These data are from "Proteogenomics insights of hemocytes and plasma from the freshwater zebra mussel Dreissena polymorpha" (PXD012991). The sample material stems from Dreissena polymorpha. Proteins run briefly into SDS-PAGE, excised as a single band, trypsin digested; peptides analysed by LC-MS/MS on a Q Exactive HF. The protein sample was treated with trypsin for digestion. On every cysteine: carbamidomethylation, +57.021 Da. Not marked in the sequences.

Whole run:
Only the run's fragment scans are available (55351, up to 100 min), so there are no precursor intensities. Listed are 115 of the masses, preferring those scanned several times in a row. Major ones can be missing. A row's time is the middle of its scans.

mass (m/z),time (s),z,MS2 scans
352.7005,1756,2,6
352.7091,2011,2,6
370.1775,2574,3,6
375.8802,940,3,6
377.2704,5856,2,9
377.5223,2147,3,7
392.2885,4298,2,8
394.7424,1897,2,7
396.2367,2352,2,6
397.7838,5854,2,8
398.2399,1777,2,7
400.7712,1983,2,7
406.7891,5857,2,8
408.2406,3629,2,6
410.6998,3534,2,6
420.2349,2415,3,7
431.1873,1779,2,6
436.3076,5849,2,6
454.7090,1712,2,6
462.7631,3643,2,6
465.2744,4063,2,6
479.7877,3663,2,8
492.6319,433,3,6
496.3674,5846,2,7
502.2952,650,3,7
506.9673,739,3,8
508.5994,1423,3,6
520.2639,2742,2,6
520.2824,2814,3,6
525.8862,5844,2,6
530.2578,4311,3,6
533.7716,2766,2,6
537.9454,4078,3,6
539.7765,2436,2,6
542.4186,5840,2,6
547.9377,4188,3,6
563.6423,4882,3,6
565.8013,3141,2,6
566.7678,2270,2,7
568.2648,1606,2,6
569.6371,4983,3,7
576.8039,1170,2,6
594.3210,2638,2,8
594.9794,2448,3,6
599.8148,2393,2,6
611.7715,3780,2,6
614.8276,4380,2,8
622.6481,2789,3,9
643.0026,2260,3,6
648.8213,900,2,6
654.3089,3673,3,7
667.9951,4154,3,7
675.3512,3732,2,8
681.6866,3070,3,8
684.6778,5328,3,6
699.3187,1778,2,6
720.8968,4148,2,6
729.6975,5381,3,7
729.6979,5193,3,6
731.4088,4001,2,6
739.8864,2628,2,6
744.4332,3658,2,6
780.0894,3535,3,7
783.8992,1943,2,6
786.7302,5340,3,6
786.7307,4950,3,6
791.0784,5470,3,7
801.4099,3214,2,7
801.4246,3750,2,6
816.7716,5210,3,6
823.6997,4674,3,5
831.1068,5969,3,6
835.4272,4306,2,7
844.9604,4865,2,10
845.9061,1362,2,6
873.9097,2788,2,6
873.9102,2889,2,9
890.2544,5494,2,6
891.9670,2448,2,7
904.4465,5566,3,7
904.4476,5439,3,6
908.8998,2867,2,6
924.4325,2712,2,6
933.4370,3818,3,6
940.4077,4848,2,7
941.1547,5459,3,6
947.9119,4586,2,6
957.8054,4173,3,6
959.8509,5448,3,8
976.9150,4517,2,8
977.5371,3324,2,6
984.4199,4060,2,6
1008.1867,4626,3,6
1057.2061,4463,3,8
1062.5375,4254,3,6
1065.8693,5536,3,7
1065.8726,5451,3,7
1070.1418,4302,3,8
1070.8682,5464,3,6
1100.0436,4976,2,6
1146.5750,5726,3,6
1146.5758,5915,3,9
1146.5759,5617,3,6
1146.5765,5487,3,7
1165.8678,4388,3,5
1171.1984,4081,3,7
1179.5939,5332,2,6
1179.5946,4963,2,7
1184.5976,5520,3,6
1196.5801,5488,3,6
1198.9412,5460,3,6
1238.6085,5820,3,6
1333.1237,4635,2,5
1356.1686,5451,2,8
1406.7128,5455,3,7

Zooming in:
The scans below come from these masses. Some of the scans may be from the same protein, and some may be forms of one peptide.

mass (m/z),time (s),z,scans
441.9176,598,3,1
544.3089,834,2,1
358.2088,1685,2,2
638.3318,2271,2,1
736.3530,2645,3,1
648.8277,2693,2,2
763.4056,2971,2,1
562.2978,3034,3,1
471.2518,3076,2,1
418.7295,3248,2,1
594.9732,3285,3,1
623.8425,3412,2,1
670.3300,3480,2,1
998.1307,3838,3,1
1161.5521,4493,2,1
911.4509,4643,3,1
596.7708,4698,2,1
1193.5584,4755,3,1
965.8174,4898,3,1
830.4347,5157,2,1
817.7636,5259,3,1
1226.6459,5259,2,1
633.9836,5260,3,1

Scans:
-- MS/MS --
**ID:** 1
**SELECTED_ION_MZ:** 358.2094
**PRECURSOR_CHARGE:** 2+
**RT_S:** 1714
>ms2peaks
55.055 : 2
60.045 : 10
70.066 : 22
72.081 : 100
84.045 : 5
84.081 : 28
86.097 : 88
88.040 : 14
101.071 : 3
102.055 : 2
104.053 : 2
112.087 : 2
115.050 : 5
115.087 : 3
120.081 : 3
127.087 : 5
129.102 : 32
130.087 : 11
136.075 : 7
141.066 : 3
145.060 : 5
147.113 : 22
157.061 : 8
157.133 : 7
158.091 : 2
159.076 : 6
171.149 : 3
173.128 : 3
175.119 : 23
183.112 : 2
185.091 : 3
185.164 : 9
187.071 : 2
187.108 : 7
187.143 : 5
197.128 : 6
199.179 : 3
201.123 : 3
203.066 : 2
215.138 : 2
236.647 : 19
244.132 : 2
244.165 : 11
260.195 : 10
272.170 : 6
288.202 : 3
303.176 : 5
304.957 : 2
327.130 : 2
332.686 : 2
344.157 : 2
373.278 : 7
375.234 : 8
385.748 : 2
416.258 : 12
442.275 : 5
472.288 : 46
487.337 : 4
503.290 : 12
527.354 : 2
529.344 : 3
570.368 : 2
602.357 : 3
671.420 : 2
Top candidate: SGVPSIR
Estimated confidence: 95%
Protein: pyridoxal 5'-phosphate synthase (DPMN_062771, A0A9D4CA14)
Ion assignments:
- 60.045: a1+
- 70.066: imm. P
- 72.081: imm. V
- 86.097: imm. L/I
- 112.087: imm. R-NH3
- 145.060: b2+
- 158.091: y1-NH3+
- 173.128: SI-CO internal
- 175.119: y1+
- 183.112: SI-H2O internal
- 185.091: PS internal
- 197.128: VP internal
- 201.123: SI internal
- 236.647: y4++
- 244.132: b3+
- 288.202: y2+
- 375.234: y3+
- 472.288: y4+

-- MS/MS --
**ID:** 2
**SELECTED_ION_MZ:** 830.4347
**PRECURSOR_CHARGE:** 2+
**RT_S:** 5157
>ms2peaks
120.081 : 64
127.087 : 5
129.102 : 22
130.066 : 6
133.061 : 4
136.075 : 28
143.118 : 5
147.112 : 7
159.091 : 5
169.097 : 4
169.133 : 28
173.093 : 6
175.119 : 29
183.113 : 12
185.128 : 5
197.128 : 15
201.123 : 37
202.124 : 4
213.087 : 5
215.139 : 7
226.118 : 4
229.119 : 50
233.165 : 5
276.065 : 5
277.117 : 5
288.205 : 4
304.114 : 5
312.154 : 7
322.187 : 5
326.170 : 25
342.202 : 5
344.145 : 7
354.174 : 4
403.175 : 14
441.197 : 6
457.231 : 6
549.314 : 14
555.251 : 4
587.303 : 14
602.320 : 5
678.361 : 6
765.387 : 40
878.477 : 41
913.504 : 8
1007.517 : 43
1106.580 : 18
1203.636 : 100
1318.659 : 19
Top candidate: LDLDPVEISENIFR
Estimated confidence: 99%
Protein: Transaldolase (DPMN_053772, A0A9D4HP54)
Ion assignments:
- 120.081: imm. F
- 169.133: PV-CO internal
- 175.119: y1+
- 197.128: PV internal
- 201.123: a2+
- 213.087: DP internal
- 229.119: b2+
- 312.154: DPV internal
- 322.187: y2+
- 326.170: LDP internal
- 342.202: b3+
- 344.145: DLD internal
- 441.197: DLDP internal
- 457.231: b4+
- 549.314: y4+
- 602.320: y10++
- 678.361: y5+
- 765.387: y6+
- 878.477: y7+
- 1007.517: y8+
- 1106.580: y9+
- 1203.636: y10+
- 1318.659: y11+

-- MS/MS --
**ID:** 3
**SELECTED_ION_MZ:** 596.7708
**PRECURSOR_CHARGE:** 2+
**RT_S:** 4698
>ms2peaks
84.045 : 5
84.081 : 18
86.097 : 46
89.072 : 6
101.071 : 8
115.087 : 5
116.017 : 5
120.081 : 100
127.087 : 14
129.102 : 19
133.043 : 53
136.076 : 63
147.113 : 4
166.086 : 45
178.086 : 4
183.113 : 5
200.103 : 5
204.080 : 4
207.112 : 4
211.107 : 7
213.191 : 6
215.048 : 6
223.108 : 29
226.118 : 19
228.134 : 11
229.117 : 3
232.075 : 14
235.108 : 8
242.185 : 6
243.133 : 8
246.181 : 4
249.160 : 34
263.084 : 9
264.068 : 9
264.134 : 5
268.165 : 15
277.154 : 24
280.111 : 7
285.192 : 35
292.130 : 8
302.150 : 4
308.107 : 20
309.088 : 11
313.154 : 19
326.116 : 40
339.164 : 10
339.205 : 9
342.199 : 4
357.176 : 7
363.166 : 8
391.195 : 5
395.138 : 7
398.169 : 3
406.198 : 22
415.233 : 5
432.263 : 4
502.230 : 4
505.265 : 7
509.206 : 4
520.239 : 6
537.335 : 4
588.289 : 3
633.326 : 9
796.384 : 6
Top candidate: YLEVQYACF
Estimated confidence: 99%
Protein: SUEL-type lectin domain-containing protein (DPMN_111319, A0A9D4QNP7)
Ion assignments:
- 84.045: imm. E-H2O
- 86.097: imm. L/I
- 101.071: imm. Q
- 120.081: imm. F
- 133.043: imm. C(cam)
- 136.076: imm. Y
- 166.086: y1+
- 204.080: AC-CO internal
- 207.112: YA-CO internal
- 211.107: EV-H2O internal
- 228.134: VQ internal
- 229.117: EV internal
- 232.075: AC internal
- 235.108: YA internal
- 243.133: LE internal
- 249.160: a2+
- 264.134: QY-CO internal
- 277.154: b2+
- 292.130: QY internal
- 308.107: y2-H2O+
- 326.116: y2+
- 339.164: EVQ-H2O internal
- 342.199: LEV internal
- 357.176: EVQ internal
- 363.166: QYA internal
- 391.195: VQY internal
- 395.138: YAC internal
- 406.198: b3+
- 505.265: b4+
- 520.239: EVQY internal
- 633.326: b5+
- 796.384: b6+

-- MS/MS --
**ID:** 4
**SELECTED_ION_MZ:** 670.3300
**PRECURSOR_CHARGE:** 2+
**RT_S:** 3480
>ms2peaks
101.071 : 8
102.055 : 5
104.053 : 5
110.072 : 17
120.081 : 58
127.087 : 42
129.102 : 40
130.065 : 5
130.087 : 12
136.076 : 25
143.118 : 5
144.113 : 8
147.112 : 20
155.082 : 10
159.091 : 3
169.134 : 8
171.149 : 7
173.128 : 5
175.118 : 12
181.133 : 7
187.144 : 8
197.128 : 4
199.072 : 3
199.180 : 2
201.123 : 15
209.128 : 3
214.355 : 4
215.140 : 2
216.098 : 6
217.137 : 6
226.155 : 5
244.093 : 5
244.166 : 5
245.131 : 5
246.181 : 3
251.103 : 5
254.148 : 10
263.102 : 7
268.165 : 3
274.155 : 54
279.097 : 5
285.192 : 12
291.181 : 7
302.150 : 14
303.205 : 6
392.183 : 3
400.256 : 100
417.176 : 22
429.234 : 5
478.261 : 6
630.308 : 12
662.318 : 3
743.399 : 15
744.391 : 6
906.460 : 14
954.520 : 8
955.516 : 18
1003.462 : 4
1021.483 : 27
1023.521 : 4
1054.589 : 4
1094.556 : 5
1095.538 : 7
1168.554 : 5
Top candidate: K[Carbamyl]FDYLDDPGVK
Estimated confidence: 90%
Protein: Transaldolase (DPMN_053772, A0A9D4HP54)
Ion assignments:
- 120.081: imm. F
- 127.087: PG-CO internal
- 129.102: y1-H2O+
- 130.087: y1-NH3+
- 136.076: imm. Y
- 144.113: a1+
- 147.112: y1+
- 155.082: PG internal
- 246.181: y2+
- 251.103: DY-CO internal
- 254.148: PGV internal
- 263.102: FD internal
- 279.097: DY internal
- 285.192: y3-H2O+
- 291.181: a2+
- 302.150: b2-NH3+
- 303.205: y3+
- 392.183: DYL internal
- 400.256: y4+
- 417.176: b3-NH3+
- 630.308: y6+
- 743.399: y7+
- 906.460: y8+
- 1003.462: y9-H2O+
- 1021.483: y9+
- 1168.554: y10+

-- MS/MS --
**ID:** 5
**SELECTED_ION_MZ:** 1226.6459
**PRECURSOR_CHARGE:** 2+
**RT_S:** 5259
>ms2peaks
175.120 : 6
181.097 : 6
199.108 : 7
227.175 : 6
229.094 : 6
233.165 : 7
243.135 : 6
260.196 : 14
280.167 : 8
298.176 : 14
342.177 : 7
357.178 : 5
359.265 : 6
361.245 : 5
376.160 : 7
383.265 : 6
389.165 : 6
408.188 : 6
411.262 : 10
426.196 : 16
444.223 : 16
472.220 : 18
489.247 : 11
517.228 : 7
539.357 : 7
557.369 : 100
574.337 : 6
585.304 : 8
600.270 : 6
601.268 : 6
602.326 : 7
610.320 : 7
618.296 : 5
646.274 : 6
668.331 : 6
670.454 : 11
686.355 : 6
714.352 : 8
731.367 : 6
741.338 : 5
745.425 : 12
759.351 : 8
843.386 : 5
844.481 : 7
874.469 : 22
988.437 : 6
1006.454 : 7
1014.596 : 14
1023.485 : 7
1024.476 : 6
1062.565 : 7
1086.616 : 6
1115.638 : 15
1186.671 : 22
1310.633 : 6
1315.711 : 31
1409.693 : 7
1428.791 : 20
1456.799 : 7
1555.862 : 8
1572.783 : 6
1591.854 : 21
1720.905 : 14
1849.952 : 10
Top candidate: LFGGNLEEYIEATSQEIPTVIK at M+1
Estimated confidence: 99%
Protein: SLIT-ROBO Rho GTPase activating protein (DPMN_005058, A0A9D4MPM5)
Ion assignments:
- 181.097: PT-H2O internal
- 199.108: PT internal
- 229.094: GGN internal
- 233.165: a2+
- 243.135: LE internal
- 260.196: y2+
- 280.167: PTV-H2O internal
- 298.176: PTV internal
- 342.177: GGNL internal
- 357.178: NLE internal
- 359.265: y3+
- 376.160: FGGN internal
- 389.165: EATS internal
- 411.262: IPTV internal
- 472.220: b5-NH3+
- 489.247: b5+
- 539.357: y5-H2O+
- 557.369: y5+
- 574.337: a6+
- 585.304: b6-NH3+
- 602.326: b6+
- 670.454: y6+
- 714.352: b7-NH3+
- 731.367: b7+
- 843.386: b8-NH3+
- 1006.454: b9-NH3+
- 1014.596: y9+
- 1023.485: b9+
- 1115.638: y10+
- 1186.671: y11+
- 1315.711: y12+
- 1428.791: y13+
- 1591.854: y14+
- 1720.905: y15+
- 1849.952: y16+

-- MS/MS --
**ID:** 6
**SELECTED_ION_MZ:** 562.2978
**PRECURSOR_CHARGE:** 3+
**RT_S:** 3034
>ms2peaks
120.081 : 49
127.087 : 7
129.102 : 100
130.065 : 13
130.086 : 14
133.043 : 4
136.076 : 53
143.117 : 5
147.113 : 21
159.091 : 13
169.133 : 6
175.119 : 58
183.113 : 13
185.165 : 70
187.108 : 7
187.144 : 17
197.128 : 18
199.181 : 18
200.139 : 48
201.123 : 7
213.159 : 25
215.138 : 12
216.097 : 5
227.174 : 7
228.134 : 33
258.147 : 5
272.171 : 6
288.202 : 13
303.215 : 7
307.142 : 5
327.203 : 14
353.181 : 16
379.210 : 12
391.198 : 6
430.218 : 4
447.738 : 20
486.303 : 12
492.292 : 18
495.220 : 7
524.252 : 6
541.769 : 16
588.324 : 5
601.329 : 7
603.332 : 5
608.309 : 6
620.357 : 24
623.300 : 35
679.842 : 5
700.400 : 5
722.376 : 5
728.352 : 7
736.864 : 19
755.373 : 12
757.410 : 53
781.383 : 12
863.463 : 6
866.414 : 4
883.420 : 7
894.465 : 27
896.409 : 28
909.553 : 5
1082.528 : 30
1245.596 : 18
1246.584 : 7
Top candidate: VLNLYGMHHQGIFR
Estimated confidence: 99%
Protein: SLIT-ROBO Rho GTPase activating protein (DPMN_005058, A0A9D4MPM5)
Ion assignments:
- 120.081: imm. F
- 136.076: imm. Y
- 175.119: y1+
- 185.165: a2+
- 200.139: LN-CO internal
- 213.159: b2+
- 228.134: LN internal
- 327.203: b3+
- 379.210: y6++
- 391.198: NLY internal
- 447.738: y7++
- 492.292: y4+
- 541.769: y9++
- 620.357: y5+
- 623.300: y10++
- 679.842: y11++
- 728.352: y12-NH3++
- 736.864: y12++
- 757.410: y6+
- 894.465: y7+
- 1082.528: y9+
- 1245.596: y10+

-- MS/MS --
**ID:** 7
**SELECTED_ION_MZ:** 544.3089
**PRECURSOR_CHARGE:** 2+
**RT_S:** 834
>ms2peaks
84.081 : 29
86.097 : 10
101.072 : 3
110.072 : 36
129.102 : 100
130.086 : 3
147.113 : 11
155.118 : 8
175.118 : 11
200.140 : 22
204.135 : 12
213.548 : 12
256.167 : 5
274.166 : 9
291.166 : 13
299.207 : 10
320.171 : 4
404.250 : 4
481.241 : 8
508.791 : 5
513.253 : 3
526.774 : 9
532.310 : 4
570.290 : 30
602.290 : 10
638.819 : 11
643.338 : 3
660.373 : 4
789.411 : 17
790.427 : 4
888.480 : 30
Top candidate: AKVEQQLSGK
Estimated confidence: 99%
Protein: SLIT-ROBO Rho GTPase activating protein (DPMN_005058, A0A9D4MPM5)
Ion assignments:
- 84.081: imm. K-NH3
- 86.097: imm. L/I
- 101.072: imm. Q
- 129.102: y1-H2O+
- 130.086: y1-NH3+
- 147.113: y1+
- 200.140: b2+
- 204.135: y2+
- 291.166: y3+
- 299.207: b3+
- 404.250: y4+
- 508.791: y9++
- 532.310: y5+
- 643.338: y6-NH3+
- 660.373: y6+
- 789.411: y7+
- 888.480: y8+

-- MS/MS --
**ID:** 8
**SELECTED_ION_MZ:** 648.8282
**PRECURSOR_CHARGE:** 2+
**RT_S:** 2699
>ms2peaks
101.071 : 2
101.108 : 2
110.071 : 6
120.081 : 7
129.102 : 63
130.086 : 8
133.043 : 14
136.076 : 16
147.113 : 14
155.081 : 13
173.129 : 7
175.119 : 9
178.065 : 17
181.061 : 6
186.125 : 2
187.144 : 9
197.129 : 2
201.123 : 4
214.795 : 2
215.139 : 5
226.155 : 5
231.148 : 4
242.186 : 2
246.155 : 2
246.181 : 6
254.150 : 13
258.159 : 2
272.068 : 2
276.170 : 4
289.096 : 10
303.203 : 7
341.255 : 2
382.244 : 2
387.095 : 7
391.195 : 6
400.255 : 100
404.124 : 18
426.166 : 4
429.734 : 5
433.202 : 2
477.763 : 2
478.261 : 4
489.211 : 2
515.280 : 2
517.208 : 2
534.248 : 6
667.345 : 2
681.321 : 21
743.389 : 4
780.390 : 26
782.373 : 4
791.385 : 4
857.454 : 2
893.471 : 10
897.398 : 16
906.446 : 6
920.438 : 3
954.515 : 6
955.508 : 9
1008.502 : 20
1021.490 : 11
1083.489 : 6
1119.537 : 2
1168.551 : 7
Against scan 4, the neutral mass is about 43.00 Da lighter. Recurring here: scan 4's y1+, y2+, y3+, y4+, y7+, y8+, y9+ and y10+.
Top candidate: KFDYLDDPGVK
Estimated confidence: 99%
Protein: Transaldolase (DPMN_053772, A0A9D4HP54)
Ion assignments:
- 101.108: a1+
- 120.081: imm. F
- 129.102: y1-H2O+
- 130.086: y1-NH3+
- 136.076: imm. Y
- 147.113: y1+
- 246.181: y2+
- 254.150: PGV internal
- 258.159: b2-H2O+
- 276.170: b2+
- 303.203: y3+
- 382.244: y4-H2O+
- 391.195: b3+
- 400.255: y4+
- 426.166: FDY internal
- 489.211: b8-NH3++
- 515.280: y5+
- 667.345: b5+
- 743.389: y7+
- 782.373: b6+
- 897.398: b7+
- 906.446: y8+
- 1021.490: y9+
- 1168.551: y10+

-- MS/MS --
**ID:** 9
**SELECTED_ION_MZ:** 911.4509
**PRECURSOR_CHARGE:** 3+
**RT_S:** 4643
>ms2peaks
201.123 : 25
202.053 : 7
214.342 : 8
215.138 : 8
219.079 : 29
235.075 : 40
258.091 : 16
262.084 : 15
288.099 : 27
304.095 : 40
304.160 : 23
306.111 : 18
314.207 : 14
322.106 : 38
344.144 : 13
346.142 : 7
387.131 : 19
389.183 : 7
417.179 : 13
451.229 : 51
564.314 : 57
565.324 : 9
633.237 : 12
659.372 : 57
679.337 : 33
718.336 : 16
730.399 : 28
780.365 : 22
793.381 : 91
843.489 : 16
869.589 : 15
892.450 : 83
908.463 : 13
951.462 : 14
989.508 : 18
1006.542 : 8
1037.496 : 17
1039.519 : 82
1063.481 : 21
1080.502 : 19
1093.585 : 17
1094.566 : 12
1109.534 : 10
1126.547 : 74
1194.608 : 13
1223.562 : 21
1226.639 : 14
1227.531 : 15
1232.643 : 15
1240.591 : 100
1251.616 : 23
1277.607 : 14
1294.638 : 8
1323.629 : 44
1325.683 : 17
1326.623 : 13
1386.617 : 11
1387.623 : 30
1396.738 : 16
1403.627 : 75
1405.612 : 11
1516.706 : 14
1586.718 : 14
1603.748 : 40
Top candidate: FLKDDGISIPCEYTSYLAPLQSSK
Estimated confidence: 60%
Protein: Protein arginine N-methyltransferase 5 (DPMN_126207, A0A9D4H2X1), if the peptide is right
Ion assignments:
- 659.372: y6+
- 679.337: b12-H2O++
- 730.399: y7+
- 843.489: y8+
- 1006.542: y9+
- 1037.496: b18++
- 1093.585: y10+

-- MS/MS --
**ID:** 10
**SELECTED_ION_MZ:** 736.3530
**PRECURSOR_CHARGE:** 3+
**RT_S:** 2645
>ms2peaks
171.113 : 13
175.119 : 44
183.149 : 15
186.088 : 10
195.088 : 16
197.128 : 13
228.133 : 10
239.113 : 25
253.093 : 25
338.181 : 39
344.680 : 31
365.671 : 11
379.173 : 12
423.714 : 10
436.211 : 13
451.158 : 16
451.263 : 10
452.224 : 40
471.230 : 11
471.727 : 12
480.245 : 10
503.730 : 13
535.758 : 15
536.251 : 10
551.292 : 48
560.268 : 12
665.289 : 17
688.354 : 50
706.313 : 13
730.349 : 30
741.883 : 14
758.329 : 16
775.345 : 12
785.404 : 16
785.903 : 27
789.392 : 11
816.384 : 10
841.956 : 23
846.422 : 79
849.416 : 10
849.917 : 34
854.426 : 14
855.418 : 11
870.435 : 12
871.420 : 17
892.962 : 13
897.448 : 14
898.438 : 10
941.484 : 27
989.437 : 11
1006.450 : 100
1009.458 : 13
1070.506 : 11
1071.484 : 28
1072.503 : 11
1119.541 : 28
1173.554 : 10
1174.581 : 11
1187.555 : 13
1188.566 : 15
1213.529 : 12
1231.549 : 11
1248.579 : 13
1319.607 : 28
Top candidate: QSHDHGILAEICGTHVYNR
Estimated confidence: 99%
Protein: SLIT-ROBO Rho GTPase activating protein (DPMN_005058, A0A9D4MPM5)
Ion assignments:
- 171.113: GI internal
- 175.119: y1+
- 195.088: HG internal
- 239.113: TH internal
- 253.093: HD internal
- 338.181: THV internal
- 344.680: y5++
- 379.173: b7-H2O++
- 423.714: y7++
- 436.211: b8-NH3++
- 451.158: b4-NH3+
- 452.224: y3+
- 471.230: b9-H2O++
- 471.727: b9-NH3++
- 503.730: y8++
- 535.758: b10-H2O++
- 536.251: b10-NH3++
- 551.292: y4+
- 560.268: y9++
- 688.354: y5+
- 730.349: prec-H2O+++
- 775.345: b7+
- 789.392: y6+
- 846.422: y7+
- 870.435: y15++
- 1006.450: y8+
- 1070.506: b10-H2O+
- 1071.484: b10-NH3+
- 1119.541: y9+
- 1231.549: y10-NH3+
- 1248.579: y10+
- 1319.607: y11+

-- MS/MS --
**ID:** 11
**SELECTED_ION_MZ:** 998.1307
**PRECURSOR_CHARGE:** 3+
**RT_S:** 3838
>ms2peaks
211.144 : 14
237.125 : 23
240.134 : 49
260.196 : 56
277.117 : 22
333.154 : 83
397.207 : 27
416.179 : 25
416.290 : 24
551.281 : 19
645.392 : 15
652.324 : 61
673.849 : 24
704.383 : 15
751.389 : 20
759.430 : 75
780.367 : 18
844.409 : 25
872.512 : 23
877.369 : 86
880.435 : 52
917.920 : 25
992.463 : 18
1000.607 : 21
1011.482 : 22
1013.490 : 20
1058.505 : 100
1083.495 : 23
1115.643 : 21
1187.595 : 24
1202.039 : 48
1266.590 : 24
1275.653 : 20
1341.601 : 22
Top candidate: NAFEKGDDPLADEEDACDKINSAAGVLK
Estimated confidence: 90%
Protein: SLIT-ROBO Rho GTPase activating protein (DPMN_005058, A0A9D4MPM5)
Ion assignments:
- 211.144: PL internal
- 260.196: y2+
- 277.117: FE internal
- 333.154: b3+
- 397.207: DPLA internal
- 416.290: y4+
- 645.392: y7+
- 673.849: y13++
- 759.430: y8+
- 872.512: y9+
- 877.369: b8+
- 917.920: y17++
- 992.463: prec-NH3+++
- 1000.607: y10+
- 1058.505: y20++
- 1115.643: y11+
- 1202.039: y23++
- 1275.653: y12+

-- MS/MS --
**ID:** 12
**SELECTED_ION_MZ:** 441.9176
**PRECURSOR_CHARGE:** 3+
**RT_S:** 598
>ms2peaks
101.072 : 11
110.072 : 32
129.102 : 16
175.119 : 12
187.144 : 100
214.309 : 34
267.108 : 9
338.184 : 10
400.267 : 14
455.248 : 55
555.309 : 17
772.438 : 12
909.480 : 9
Top candidate: TITVHEKDKPR
Estimated confidence: 95%
Protein: a variant or close relative of protein-tyrosine-phosphatase (DPMN_066464, A0A9D3YZ09)
Ion assignments:
- 110.072: imm. H
- 175.119: y1+
- 187.144: a2+
- 267.108: HE internal
- 338.184: TVH internal
- 400.267: y3+
- 455.248: y7++
- 555.309: y9++
- 772.438: y6+
- 909.480: y7+

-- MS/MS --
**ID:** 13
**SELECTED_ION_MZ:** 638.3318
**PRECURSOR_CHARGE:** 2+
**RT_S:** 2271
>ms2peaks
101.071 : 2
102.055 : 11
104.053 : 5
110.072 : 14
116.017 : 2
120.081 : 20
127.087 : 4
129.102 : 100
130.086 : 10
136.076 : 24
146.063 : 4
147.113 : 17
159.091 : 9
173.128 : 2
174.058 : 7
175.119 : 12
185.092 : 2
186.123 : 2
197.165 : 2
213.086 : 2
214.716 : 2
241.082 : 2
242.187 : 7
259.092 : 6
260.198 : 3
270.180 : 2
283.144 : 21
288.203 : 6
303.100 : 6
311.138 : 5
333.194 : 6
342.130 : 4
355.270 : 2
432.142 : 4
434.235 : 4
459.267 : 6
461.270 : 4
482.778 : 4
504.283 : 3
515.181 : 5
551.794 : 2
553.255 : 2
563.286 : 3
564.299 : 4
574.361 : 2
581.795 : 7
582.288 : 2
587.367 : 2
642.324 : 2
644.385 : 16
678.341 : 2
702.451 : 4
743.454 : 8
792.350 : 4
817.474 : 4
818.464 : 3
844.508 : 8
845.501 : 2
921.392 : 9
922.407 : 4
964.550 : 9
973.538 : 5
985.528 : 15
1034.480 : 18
Top candidate: LKLENDETWK
Estimated confidence: 99%
Protein: SLIT-ROBO Rho GTPase activating protein (DPMN_005058, A0A9D4MPM5)
Ion assignments:
- 102.055: imm. E
- 129.102: y1-H2O+
- 130.086: y1-NH3+
- 147.113: y1+
- 159.091: imm. W
- 242.187: b2+
- 333.194: y2+
- 355.270: b3+
- 434.235: y3+
- 563.286: y4+
- 581.795: y9++
- 792.350: y6+
- 921.392: y7+
- 1034.480: y8+

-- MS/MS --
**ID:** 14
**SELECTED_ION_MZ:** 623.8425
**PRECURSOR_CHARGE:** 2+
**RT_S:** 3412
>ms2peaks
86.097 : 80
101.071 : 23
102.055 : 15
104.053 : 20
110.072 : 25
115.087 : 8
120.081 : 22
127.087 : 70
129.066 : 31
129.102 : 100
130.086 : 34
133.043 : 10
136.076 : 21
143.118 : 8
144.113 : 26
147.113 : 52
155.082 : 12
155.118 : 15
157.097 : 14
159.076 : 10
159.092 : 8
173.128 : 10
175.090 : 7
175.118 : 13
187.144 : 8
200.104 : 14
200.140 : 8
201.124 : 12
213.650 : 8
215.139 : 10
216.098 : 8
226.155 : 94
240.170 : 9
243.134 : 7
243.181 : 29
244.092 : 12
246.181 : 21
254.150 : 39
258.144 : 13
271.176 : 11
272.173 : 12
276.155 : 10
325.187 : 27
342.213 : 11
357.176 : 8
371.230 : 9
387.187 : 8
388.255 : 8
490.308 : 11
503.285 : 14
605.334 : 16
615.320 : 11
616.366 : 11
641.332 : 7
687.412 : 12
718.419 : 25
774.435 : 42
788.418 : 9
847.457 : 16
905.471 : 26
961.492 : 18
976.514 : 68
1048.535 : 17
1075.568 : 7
Top candidate: K[Carbamyl]VAMSALDQLK
Estimated confidence: 90%
Protein: Transaldolase (DPMN_053772, A0A9D4HP54)
Ion assignments:
- 86.097: imm. L/I
- 101.071: imm. Q
- 104.053: imm. M
- 129.102: y1-H2O+
- 130.086: y1-NH3+
- 144.113: a1+
- 147.113: y1+
- 159.076: SA internal
- 216.098: DQ-CO internal
- 243.181: a2+
- 244.092: DQ internal
- 254.150: b2-NH3+
- 271.176: b2+
- 325.187: b3-NH3+
- 342.213: b3+
- 357.176: LDQ internal
- 371.230: y3-NH3+
- 387.187: SALD internal
- 388.255: y3+
- 503.285: y4+
- 616.366: y5+
- 774.435: y7+
- 905.471: y8+
- 976.514: y9+

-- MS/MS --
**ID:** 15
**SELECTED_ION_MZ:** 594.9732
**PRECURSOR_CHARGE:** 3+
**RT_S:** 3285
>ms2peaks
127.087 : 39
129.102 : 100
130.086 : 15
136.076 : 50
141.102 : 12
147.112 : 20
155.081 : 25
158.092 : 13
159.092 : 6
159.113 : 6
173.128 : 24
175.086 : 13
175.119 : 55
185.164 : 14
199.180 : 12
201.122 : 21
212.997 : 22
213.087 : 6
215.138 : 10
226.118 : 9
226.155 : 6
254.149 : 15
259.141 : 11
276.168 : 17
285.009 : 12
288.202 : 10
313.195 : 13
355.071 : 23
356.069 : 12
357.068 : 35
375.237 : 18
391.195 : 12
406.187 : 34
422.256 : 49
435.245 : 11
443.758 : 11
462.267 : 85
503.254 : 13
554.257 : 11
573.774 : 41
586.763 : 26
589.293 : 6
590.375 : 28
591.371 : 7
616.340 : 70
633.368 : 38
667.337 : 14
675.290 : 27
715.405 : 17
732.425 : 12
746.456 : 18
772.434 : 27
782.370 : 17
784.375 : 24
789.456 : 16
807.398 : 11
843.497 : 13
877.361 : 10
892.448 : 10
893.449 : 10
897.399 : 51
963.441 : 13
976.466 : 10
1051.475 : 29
Relative to scan 8, the neutral mass is about 486.26 Da heavier. The peaks in common include scan 8's b2+, b3+, b5+, b6+ and b7+. Shifted by that mass: that scan's y1+ to 633.368 (y5+ here), y2+ to 732.425 (y6+ here), y3+ to 789.456 (y7+ here).
Top candidate: KFDYLDDPGVK[Carbamyl]SVTR
Estimated confidence: 90%
Protein: Transaldolase (DPMN_053772, A0A9D4HP54)
Ion assignments:
- 127.087: PG-CO internal
- 136.076: imm. Y
- 155.081: PG internal
- 158.092: y1-NH3+
- 173.128: VT-CO internal
- 175.119: y1+
- 201.122: VT internal
- 213.087: DP internal
- 254.149: PGV internal
- 259.141: b2-NH3+
- 276.168: b2+
- 375.237: y3+
- 391.195: b3+
- 435.245: y8-NH3++
- 443.758: y8++
- 462.267: y4+
- 503.254: y13+++
- 554.257: b4+
- 589.293: prec-NH3+++
- 616.340: y5-NH3+
- 633.368: y5+
- 667.337: b5+
- 715.405: y6-NH3+
- 732.425: y6+
- 772.434: y7-NH3+
- 782.370: b6+
- 789.456: y7+
- 897.399: b7+
- 1051.475: b9+

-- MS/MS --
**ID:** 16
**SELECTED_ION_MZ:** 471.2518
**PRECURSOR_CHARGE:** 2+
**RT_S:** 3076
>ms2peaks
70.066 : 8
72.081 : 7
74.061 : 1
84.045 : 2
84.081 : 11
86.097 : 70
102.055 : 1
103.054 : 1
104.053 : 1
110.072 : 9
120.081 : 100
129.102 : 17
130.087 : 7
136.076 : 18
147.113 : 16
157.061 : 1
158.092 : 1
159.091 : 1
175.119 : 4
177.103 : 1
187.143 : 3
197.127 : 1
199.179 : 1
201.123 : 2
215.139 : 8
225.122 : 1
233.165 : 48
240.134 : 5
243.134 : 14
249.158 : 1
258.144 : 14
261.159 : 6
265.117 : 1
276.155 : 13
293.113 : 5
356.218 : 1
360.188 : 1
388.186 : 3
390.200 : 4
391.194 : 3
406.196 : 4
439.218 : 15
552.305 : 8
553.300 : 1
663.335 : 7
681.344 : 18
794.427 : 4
Top candidate: FIELYEK
Estimated confidence: 99%
Protein: Transaldolase (DPMN_053772, A0A9D4HP54)
Ion assignments:
- 84.045: imm. E-H2O
- 84.081: imm. K-NH3
- 86.097: imm. L/I
- 102.055: imm. E
- 120.081: imm. F
- 129.102: y1-H2O+
- 130.087: y1-NH3+
- 136.076: imm. Y
- 147.113: y1+
- 215.139: IE-CO internal
- 225.122: IE-H2O internal
- 233.165: a2+
- 243.134: IE internal
- 258.144: y2-H2O+
- 261.159: b2+
- 265.117: YE-CO internal
- 276.155: y2+
- 293.113: YE internal
- 356.218: IEL internal
- 388.186: ELY-H2O internal
- 390.200: b3+
- 406.196: ELY internal
- 439.218: y3+
- 552.305: y4+
- 663.335: y5-H2O+
- 681.344: y5+
- 794.427: y6+

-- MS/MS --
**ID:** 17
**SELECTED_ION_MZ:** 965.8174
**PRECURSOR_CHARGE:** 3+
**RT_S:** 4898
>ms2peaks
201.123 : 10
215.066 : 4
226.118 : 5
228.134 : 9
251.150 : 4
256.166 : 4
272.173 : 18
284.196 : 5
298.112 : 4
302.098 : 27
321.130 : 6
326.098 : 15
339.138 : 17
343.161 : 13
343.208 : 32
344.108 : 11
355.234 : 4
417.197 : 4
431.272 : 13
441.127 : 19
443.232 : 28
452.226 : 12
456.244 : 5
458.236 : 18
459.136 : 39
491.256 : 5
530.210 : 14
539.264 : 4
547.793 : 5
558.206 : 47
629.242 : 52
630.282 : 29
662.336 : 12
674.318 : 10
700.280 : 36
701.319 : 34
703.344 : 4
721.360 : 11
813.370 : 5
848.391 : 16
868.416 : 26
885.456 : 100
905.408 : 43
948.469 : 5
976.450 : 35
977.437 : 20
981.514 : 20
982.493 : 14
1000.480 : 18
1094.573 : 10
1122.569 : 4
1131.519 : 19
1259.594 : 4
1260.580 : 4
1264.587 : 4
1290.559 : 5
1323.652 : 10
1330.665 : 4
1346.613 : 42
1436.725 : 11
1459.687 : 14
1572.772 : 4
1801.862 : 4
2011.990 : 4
Top candidate: NSHLSSIELLNDLISQMDPQNDKQR
Estimated confidence: 99%
Protein: SLIT-ROBO Rho GTPase activating protein (DPMN_005058, A0A9D4MPM5)
Ion assignments:
- 201.123: LS internal
- 226.118: PQ internal
- 228.134: LN internal
- 251.150: HL internal
- 321.130: b3-H2O+
- 339.138: b3+
- 343.161: LND internal
- 417.197: SSIE internal
- 431.272: y3+
- 443.232: y7++
- 452.226: b4+
- 456.244: LLND internal
- 491.256: b9++
- 539.264: b5+
- 547.793: b10++
- 630.282: y10++
- 662.336: b12++
- 721.360: b7-H2O+
- 868.416: b8+
- 885.456: y7+
- 948.469: b17++
- 981.514: b9+
- 1000.480: y8+
- 1094.573: b10+
- 1131.519: y9+
- 1259.594: y10+
- 1323.652: b12+
- 1346.613: y11+
- 1436.725: b13+
- 1459.687: y12+
- 1572.772: y13+
- 1801.862: y15+

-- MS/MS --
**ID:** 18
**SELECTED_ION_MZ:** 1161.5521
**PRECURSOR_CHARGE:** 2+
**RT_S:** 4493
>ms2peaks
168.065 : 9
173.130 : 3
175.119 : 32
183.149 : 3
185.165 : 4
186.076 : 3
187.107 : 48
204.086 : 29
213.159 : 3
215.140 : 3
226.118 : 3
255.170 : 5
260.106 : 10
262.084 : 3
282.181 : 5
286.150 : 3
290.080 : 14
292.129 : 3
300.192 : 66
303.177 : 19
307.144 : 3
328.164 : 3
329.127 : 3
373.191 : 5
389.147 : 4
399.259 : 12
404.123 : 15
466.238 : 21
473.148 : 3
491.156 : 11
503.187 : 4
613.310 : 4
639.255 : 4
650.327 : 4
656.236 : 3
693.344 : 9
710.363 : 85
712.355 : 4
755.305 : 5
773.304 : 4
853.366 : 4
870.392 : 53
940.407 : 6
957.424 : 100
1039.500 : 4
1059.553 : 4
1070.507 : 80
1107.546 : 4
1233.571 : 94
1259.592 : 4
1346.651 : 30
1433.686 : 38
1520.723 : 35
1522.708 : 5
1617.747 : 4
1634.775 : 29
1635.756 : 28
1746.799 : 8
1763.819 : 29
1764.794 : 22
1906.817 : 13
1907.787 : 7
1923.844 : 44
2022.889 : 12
Top candidate: SVIVCENSSLYLSCPFYQR
Estimated confidence: 99%
Protein: SUEL-type lectin domain-containing protein (DPMN_111319, A0A9D4QNP7)
Ion assignments:
- 175.119: y1+
- 185.165: VI-CO internal
- 187.107: b2+
- 213.159: VI internal
- 260.106: VC internal
- 262.084: CE-CO internal
- 282.181: b3-H2O+
- 286.150: y2-NH3+
- 290.080: CE internal
- 292.129: YQ internal
- 300.192: b3+
- 303.177: y2+
- 373.191: IVC internal
- 389.147: VCE internal
- 399.259: b4+
- 404.123: CEN internal
- 466.238: y3+
- 491.156: CENS internal
- 613.310: y4+
- 710.363: y5+
- 853.366: y6-NH3+
- 870.392: y6+
- 940.407: y7-NH3+
- 957.424: y7+
- 1070.507: y8+
- 1233.571: y9+
- 1346.651: y10+
- 1433.686: y11+
- 1520.723: y12+
- 1617.747: y13-NH3+
- 1634.775: y13+
- 1763.819: y14+
- 1906.817: y15-NH3+
- 1923.844: y15+
- 2022.889: y16+

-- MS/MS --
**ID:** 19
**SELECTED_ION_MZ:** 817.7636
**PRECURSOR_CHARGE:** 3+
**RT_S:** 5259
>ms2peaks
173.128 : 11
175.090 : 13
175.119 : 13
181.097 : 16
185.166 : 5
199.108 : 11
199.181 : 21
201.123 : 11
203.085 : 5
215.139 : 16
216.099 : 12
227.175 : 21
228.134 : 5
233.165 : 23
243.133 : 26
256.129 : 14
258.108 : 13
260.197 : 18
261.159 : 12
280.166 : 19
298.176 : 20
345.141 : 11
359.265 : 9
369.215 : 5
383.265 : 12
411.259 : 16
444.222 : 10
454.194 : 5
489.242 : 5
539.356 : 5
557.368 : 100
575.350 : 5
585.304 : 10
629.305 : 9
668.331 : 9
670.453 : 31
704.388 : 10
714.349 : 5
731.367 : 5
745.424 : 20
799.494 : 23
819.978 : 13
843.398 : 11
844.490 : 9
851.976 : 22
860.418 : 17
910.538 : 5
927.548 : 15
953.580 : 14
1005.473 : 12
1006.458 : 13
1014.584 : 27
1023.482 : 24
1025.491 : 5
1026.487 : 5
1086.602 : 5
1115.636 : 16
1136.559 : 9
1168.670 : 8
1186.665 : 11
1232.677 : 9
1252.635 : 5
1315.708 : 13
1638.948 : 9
Top candidate: LFGGNLEEYIEATSQEIPTVIK
Estimated confidence: 99%
Protein: SLIT-ROBO Rho GTPase activating protein (DPMN_005058, A0A9D4MPM5)
Ion assignments:
- 173.128: TV-CO internal
- 181.097: PT-H2O internal
- 199.108: PT internal
- 201.123: TV internal
- 215.139: LE-CO internal
- 216.099: SQ internal
- 228.134: NL internal
- 233.165: a2+
- 243.133: LE internal
- 258.108: QE internal
- 260.197: y2+
- 261.159: b2+
- 280.166: PTV-H2O internal
- 298.176: PTV internal
- 345.141: SQE internal
- 359.265: y3+
- 411.259: IPTV internal
- 489.242: b5+
- 539.356: y5-H2O+
- 557.368: y5+
- 585.304: b6-NH3+
- 670.453: y6+
- 714.349: b7-NH3+
- 731.367: b7+
- 799.494: y7+
- 843.398: b8-NH3+
- 860.418: b8+
- 910.538: y8-NH3+
- 927.548: y8+
- 1005.473: b9-H2O+
- 1006.458: b9-NH3+
- 1014.584: y9+
- 1023.482: b9+
- 1115.636: y10+
- 1136.559: b10+
- 1168.670: y11-H2O+
- 1186.665: y11+
- 1315.708: y12+

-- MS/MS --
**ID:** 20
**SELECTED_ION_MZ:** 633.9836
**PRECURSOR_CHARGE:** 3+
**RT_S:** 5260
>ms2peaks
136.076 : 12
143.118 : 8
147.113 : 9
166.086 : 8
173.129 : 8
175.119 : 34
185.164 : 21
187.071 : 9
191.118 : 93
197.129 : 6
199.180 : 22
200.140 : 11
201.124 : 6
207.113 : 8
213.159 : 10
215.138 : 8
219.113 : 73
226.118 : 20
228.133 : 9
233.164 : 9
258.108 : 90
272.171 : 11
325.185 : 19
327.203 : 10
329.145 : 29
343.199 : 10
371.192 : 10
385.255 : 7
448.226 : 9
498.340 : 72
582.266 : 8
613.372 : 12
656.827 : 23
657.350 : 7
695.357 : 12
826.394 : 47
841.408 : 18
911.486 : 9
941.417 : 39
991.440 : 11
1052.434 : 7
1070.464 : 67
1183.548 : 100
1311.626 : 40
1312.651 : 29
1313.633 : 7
Top candidate: FAADAIKLEDMLREMF
Estimated confidence: 99%
Protein: Transaldolase (DPMN_053772, A0A9D4HP54)
Ion assignments:
- 166.086: y1+
- 187.071: AD internal
- 191.118: a2+
- 219.113: b2+
- 258.108: AAD internal
- 329.145: AADA internal
- 371.192: ADAI internal
- 582.266: y4+
- 695.357: y5+
- 826.394: y6+
- 841.408: y14++
- 941.417: y7+
- 1070.464: y8+
- 1183.548: y9+
- 1311.626: y10+

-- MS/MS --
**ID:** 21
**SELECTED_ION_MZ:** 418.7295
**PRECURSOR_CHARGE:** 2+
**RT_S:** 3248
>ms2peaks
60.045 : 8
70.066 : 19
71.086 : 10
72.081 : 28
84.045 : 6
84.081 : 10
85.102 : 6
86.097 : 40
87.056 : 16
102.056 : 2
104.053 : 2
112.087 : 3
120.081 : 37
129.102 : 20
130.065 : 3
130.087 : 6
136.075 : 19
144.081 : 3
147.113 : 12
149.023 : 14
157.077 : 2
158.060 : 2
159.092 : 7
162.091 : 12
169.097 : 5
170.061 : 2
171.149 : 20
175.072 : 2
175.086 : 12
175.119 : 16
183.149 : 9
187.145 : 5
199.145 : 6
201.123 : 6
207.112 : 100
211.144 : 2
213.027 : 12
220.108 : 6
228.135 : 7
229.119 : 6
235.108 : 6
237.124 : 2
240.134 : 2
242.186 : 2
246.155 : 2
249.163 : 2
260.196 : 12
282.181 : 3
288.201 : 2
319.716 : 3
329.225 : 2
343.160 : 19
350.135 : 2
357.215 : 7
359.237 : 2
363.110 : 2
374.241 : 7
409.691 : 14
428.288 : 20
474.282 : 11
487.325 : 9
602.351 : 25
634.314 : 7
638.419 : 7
Top candidate: SFDLNLK
Estimated confidence: 95%
Protein: protein-tyrosine-phosphatase (DPMN_066464, A0A9D3YZ09)
Ion assignments:
- 60.045: a1+
- 84.081: imm. K-NH3
- 86.097: imm. L/I
- 87.056: imm. N
- 120.081: imm. F
- 129.102: y1-H2O+
- 130.087: y1-NH3+
- 147.113: y1+
- 201.123: DL-CO internal
- 207.112: a2+
- 228.135: LN internal
- 229.119: DL internal
- 235.108: b2+
- 242.186: y2-H2O+
- 260.196: y2+
- 343.160: DLN internal
- 350.135: b3+
- 357.215: y3-NH3+
- 374.241: y3+
- 487.325: y4+
- 602.351: y5+

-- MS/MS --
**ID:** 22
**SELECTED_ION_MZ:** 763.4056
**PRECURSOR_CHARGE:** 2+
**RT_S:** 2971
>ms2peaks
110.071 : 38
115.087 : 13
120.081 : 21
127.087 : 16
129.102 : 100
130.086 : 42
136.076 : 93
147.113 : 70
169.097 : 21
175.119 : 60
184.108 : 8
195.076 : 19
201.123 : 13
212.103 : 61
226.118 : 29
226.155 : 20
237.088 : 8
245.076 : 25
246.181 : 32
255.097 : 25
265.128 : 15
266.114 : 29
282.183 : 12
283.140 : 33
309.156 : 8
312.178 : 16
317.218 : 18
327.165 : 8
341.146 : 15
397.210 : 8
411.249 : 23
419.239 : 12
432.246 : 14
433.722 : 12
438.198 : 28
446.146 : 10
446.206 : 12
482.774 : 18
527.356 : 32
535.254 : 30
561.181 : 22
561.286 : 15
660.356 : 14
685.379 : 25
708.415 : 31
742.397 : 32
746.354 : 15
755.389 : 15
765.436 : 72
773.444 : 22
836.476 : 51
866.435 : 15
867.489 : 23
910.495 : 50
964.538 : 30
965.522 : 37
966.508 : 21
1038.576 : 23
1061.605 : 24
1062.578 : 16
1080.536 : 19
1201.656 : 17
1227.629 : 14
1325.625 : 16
Top candidate: NPAYK[Acetyl]HLVEDAVK
Estimated confidence: 80%
Lower-ranked matches: [Acetyl]-NPAYKHLVEDAVK (confidence 10%)
Positional isomers that this scan does not fully resolve.
Protein: Transaldolase (DPMN_053772, A0A9D4HP54)
Ion assignments (best match):
- 110.071: imm. H
- 129.102: y1-H2O+
- 130.086: y1-NH3+
- 136.076: imm. Y
- 147.113: y1+
- 184.108: a2+
- 195.076: b2-NH3+
- 212.103: b2+
- 246.181: y2+
- 265.128: b3-H2O+
- 266.114: b3-NH3+
- 283.140: b3+
- 317.218: y3+
- 432.246: y4+
- 446.206: b4+
- 561.286: y5+
- 660.356: y6+
- 773.444: y7+
- 910.495: y8+
- 965.522: b8+

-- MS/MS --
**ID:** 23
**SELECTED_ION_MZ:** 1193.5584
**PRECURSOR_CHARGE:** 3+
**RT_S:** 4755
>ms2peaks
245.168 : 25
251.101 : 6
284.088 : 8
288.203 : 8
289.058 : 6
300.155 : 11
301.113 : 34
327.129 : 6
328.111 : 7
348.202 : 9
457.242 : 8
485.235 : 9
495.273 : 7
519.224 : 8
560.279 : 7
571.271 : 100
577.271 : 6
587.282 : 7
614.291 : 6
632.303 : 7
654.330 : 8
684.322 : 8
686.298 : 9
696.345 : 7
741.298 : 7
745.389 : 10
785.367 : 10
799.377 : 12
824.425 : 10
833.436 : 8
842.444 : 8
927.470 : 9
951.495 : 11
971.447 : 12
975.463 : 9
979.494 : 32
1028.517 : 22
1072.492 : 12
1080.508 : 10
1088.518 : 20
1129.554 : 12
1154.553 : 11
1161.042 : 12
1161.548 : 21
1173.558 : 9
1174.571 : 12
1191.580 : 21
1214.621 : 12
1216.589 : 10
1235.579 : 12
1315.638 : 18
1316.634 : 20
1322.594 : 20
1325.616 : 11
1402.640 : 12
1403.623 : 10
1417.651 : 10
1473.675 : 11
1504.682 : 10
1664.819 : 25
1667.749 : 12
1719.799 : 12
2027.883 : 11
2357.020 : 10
Top candidate: no reliable match

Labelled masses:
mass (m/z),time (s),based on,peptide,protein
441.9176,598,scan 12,TITVHEKDKPR,a variant or close relative of protein-tyrosine-phosphatase (A0A9D3YZ09)
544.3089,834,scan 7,AKVEQQLSGK,SLIT-ROBO Rho GTPase activating protein (A0A9D4MPM5)
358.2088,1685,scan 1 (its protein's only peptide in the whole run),SGVPSIR,pyridoxal 5'-phosphate synthase (A0A9D4CA14) (rests on one peptide)
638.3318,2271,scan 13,LKLENDETWK,SLIT-ROBO Rho GTPase activating protein (A0A9D4MPM5)
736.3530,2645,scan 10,QSHDHGILAEICGTHVYNR,SLIT-ROBO Rho GTPase activating protein (A0A9D4MPM5)
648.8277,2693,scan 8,KFDYLDDPGVK,Transaldolase (A0A9D4HP54)
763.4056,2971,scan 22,NPAYK[Acetyl]HLVEDAVK (site uncertain),Transaldolase (A0A9D4HP54)
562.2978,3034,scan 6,VLNLYGMHHQGIFR,SLIT-ROBO Rho GTPase activating protein (A0A9D4MPM5)
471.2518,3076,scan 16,FIELYEK,Transaldolase (A0A9D4HP54)
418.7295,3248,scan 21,SFDLNLK,protein-tyrosine-phosphatase (A0A9D3YZ09)
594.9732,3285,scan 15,KFDYLDDPGVK[Carbamyl]SVTR,Transaldolase (A0A9D4HP54)
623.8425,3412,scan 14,K[Carbamyl]VAMSALDQLK,Transaldolase (A0A9D4HP54)
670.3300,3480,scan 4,K[Carbamyl]FDYLDDPGVK,Transaldolase (A0A9D4HP54)
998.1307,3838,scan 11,NAFEKGDDPLADEEDACDKINSAAGVLK,SLIT-ROBO Rho GTPase activating protein (A0A9D4MPM5)
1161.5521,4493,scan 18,SVIVCENSSLYLSCPFYQR,SUEL-type lectin domain-containing protein (A0A9D4QNP7)
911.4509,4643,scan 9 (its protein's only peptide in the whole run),FLKDDGISIPCEYTSYLAPLQSSK (uncertain),"Protein arginine N-methyltransferase 5 (A0A9D4H2X1), if the peptide is right (rests on one peptide)"
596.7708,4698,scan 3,YLEVQYACF,SUEL-type lectin domain-containing protein (A0A9D4QNP7)
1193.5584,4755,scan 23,unknown,-
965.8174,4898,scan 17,NSHLSSIELLNDLISQMDPQNDKQR,SLIT-ROBO Rho GTPase activating protein (A0A9D4MPM5)
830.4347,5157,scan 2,LDLDPVEISENIFR,Transaldolase (A0A9D4HP54)
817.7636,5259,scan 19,LFGGNLEEYIEATSQEIPTVIK,SLIT-ROBO Rho GTPase activating protein (A0A9D4MPM5)
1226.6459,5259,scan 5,LFGGNLEEYIEATSQEIPTVIK at M+1,SLIT-ROBO Rho GTPase activating protein (A0A9D4MPM5)
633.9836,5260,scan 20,FAADAIKLEDMLREMF,Transaldolase (A0A9D4HP54)

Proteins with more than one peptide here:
- Scans 2, 4, 8, 14, 15, 16, 20 and 22: 7 peptides of Transaldolase (DPMN_053772, A0A9D4HP54). These scans cover residues 8-18, 54-66, 124-130, 204-218, 281-294 and 314-329 of its 329 residues.
- Scans 3 and 18: 2 peptides of SUEL-type lectin domain-containing protein (DPMN_111319, A0A9D4QNP7). These scans cover residues 22-40 and 107-115 of its 115 residues.
- Scans 5, 6, 7, 10, 11, 13, 17 and 19: 7 peptides of SLIT-ROBO Rho GTPase activating protein (DPMN_005058, A0A9D4MPM5). These scans cover residues 95-113, 175-184, 270-294, 346-355, 492-513, 518-531 and 544-571 of its 629 residues.
- Scans 12 and 21: 2 peptides of protein-tyrosine-phosphatase (DPMN_066464, A0A9D3YZ09) or of its close relatives.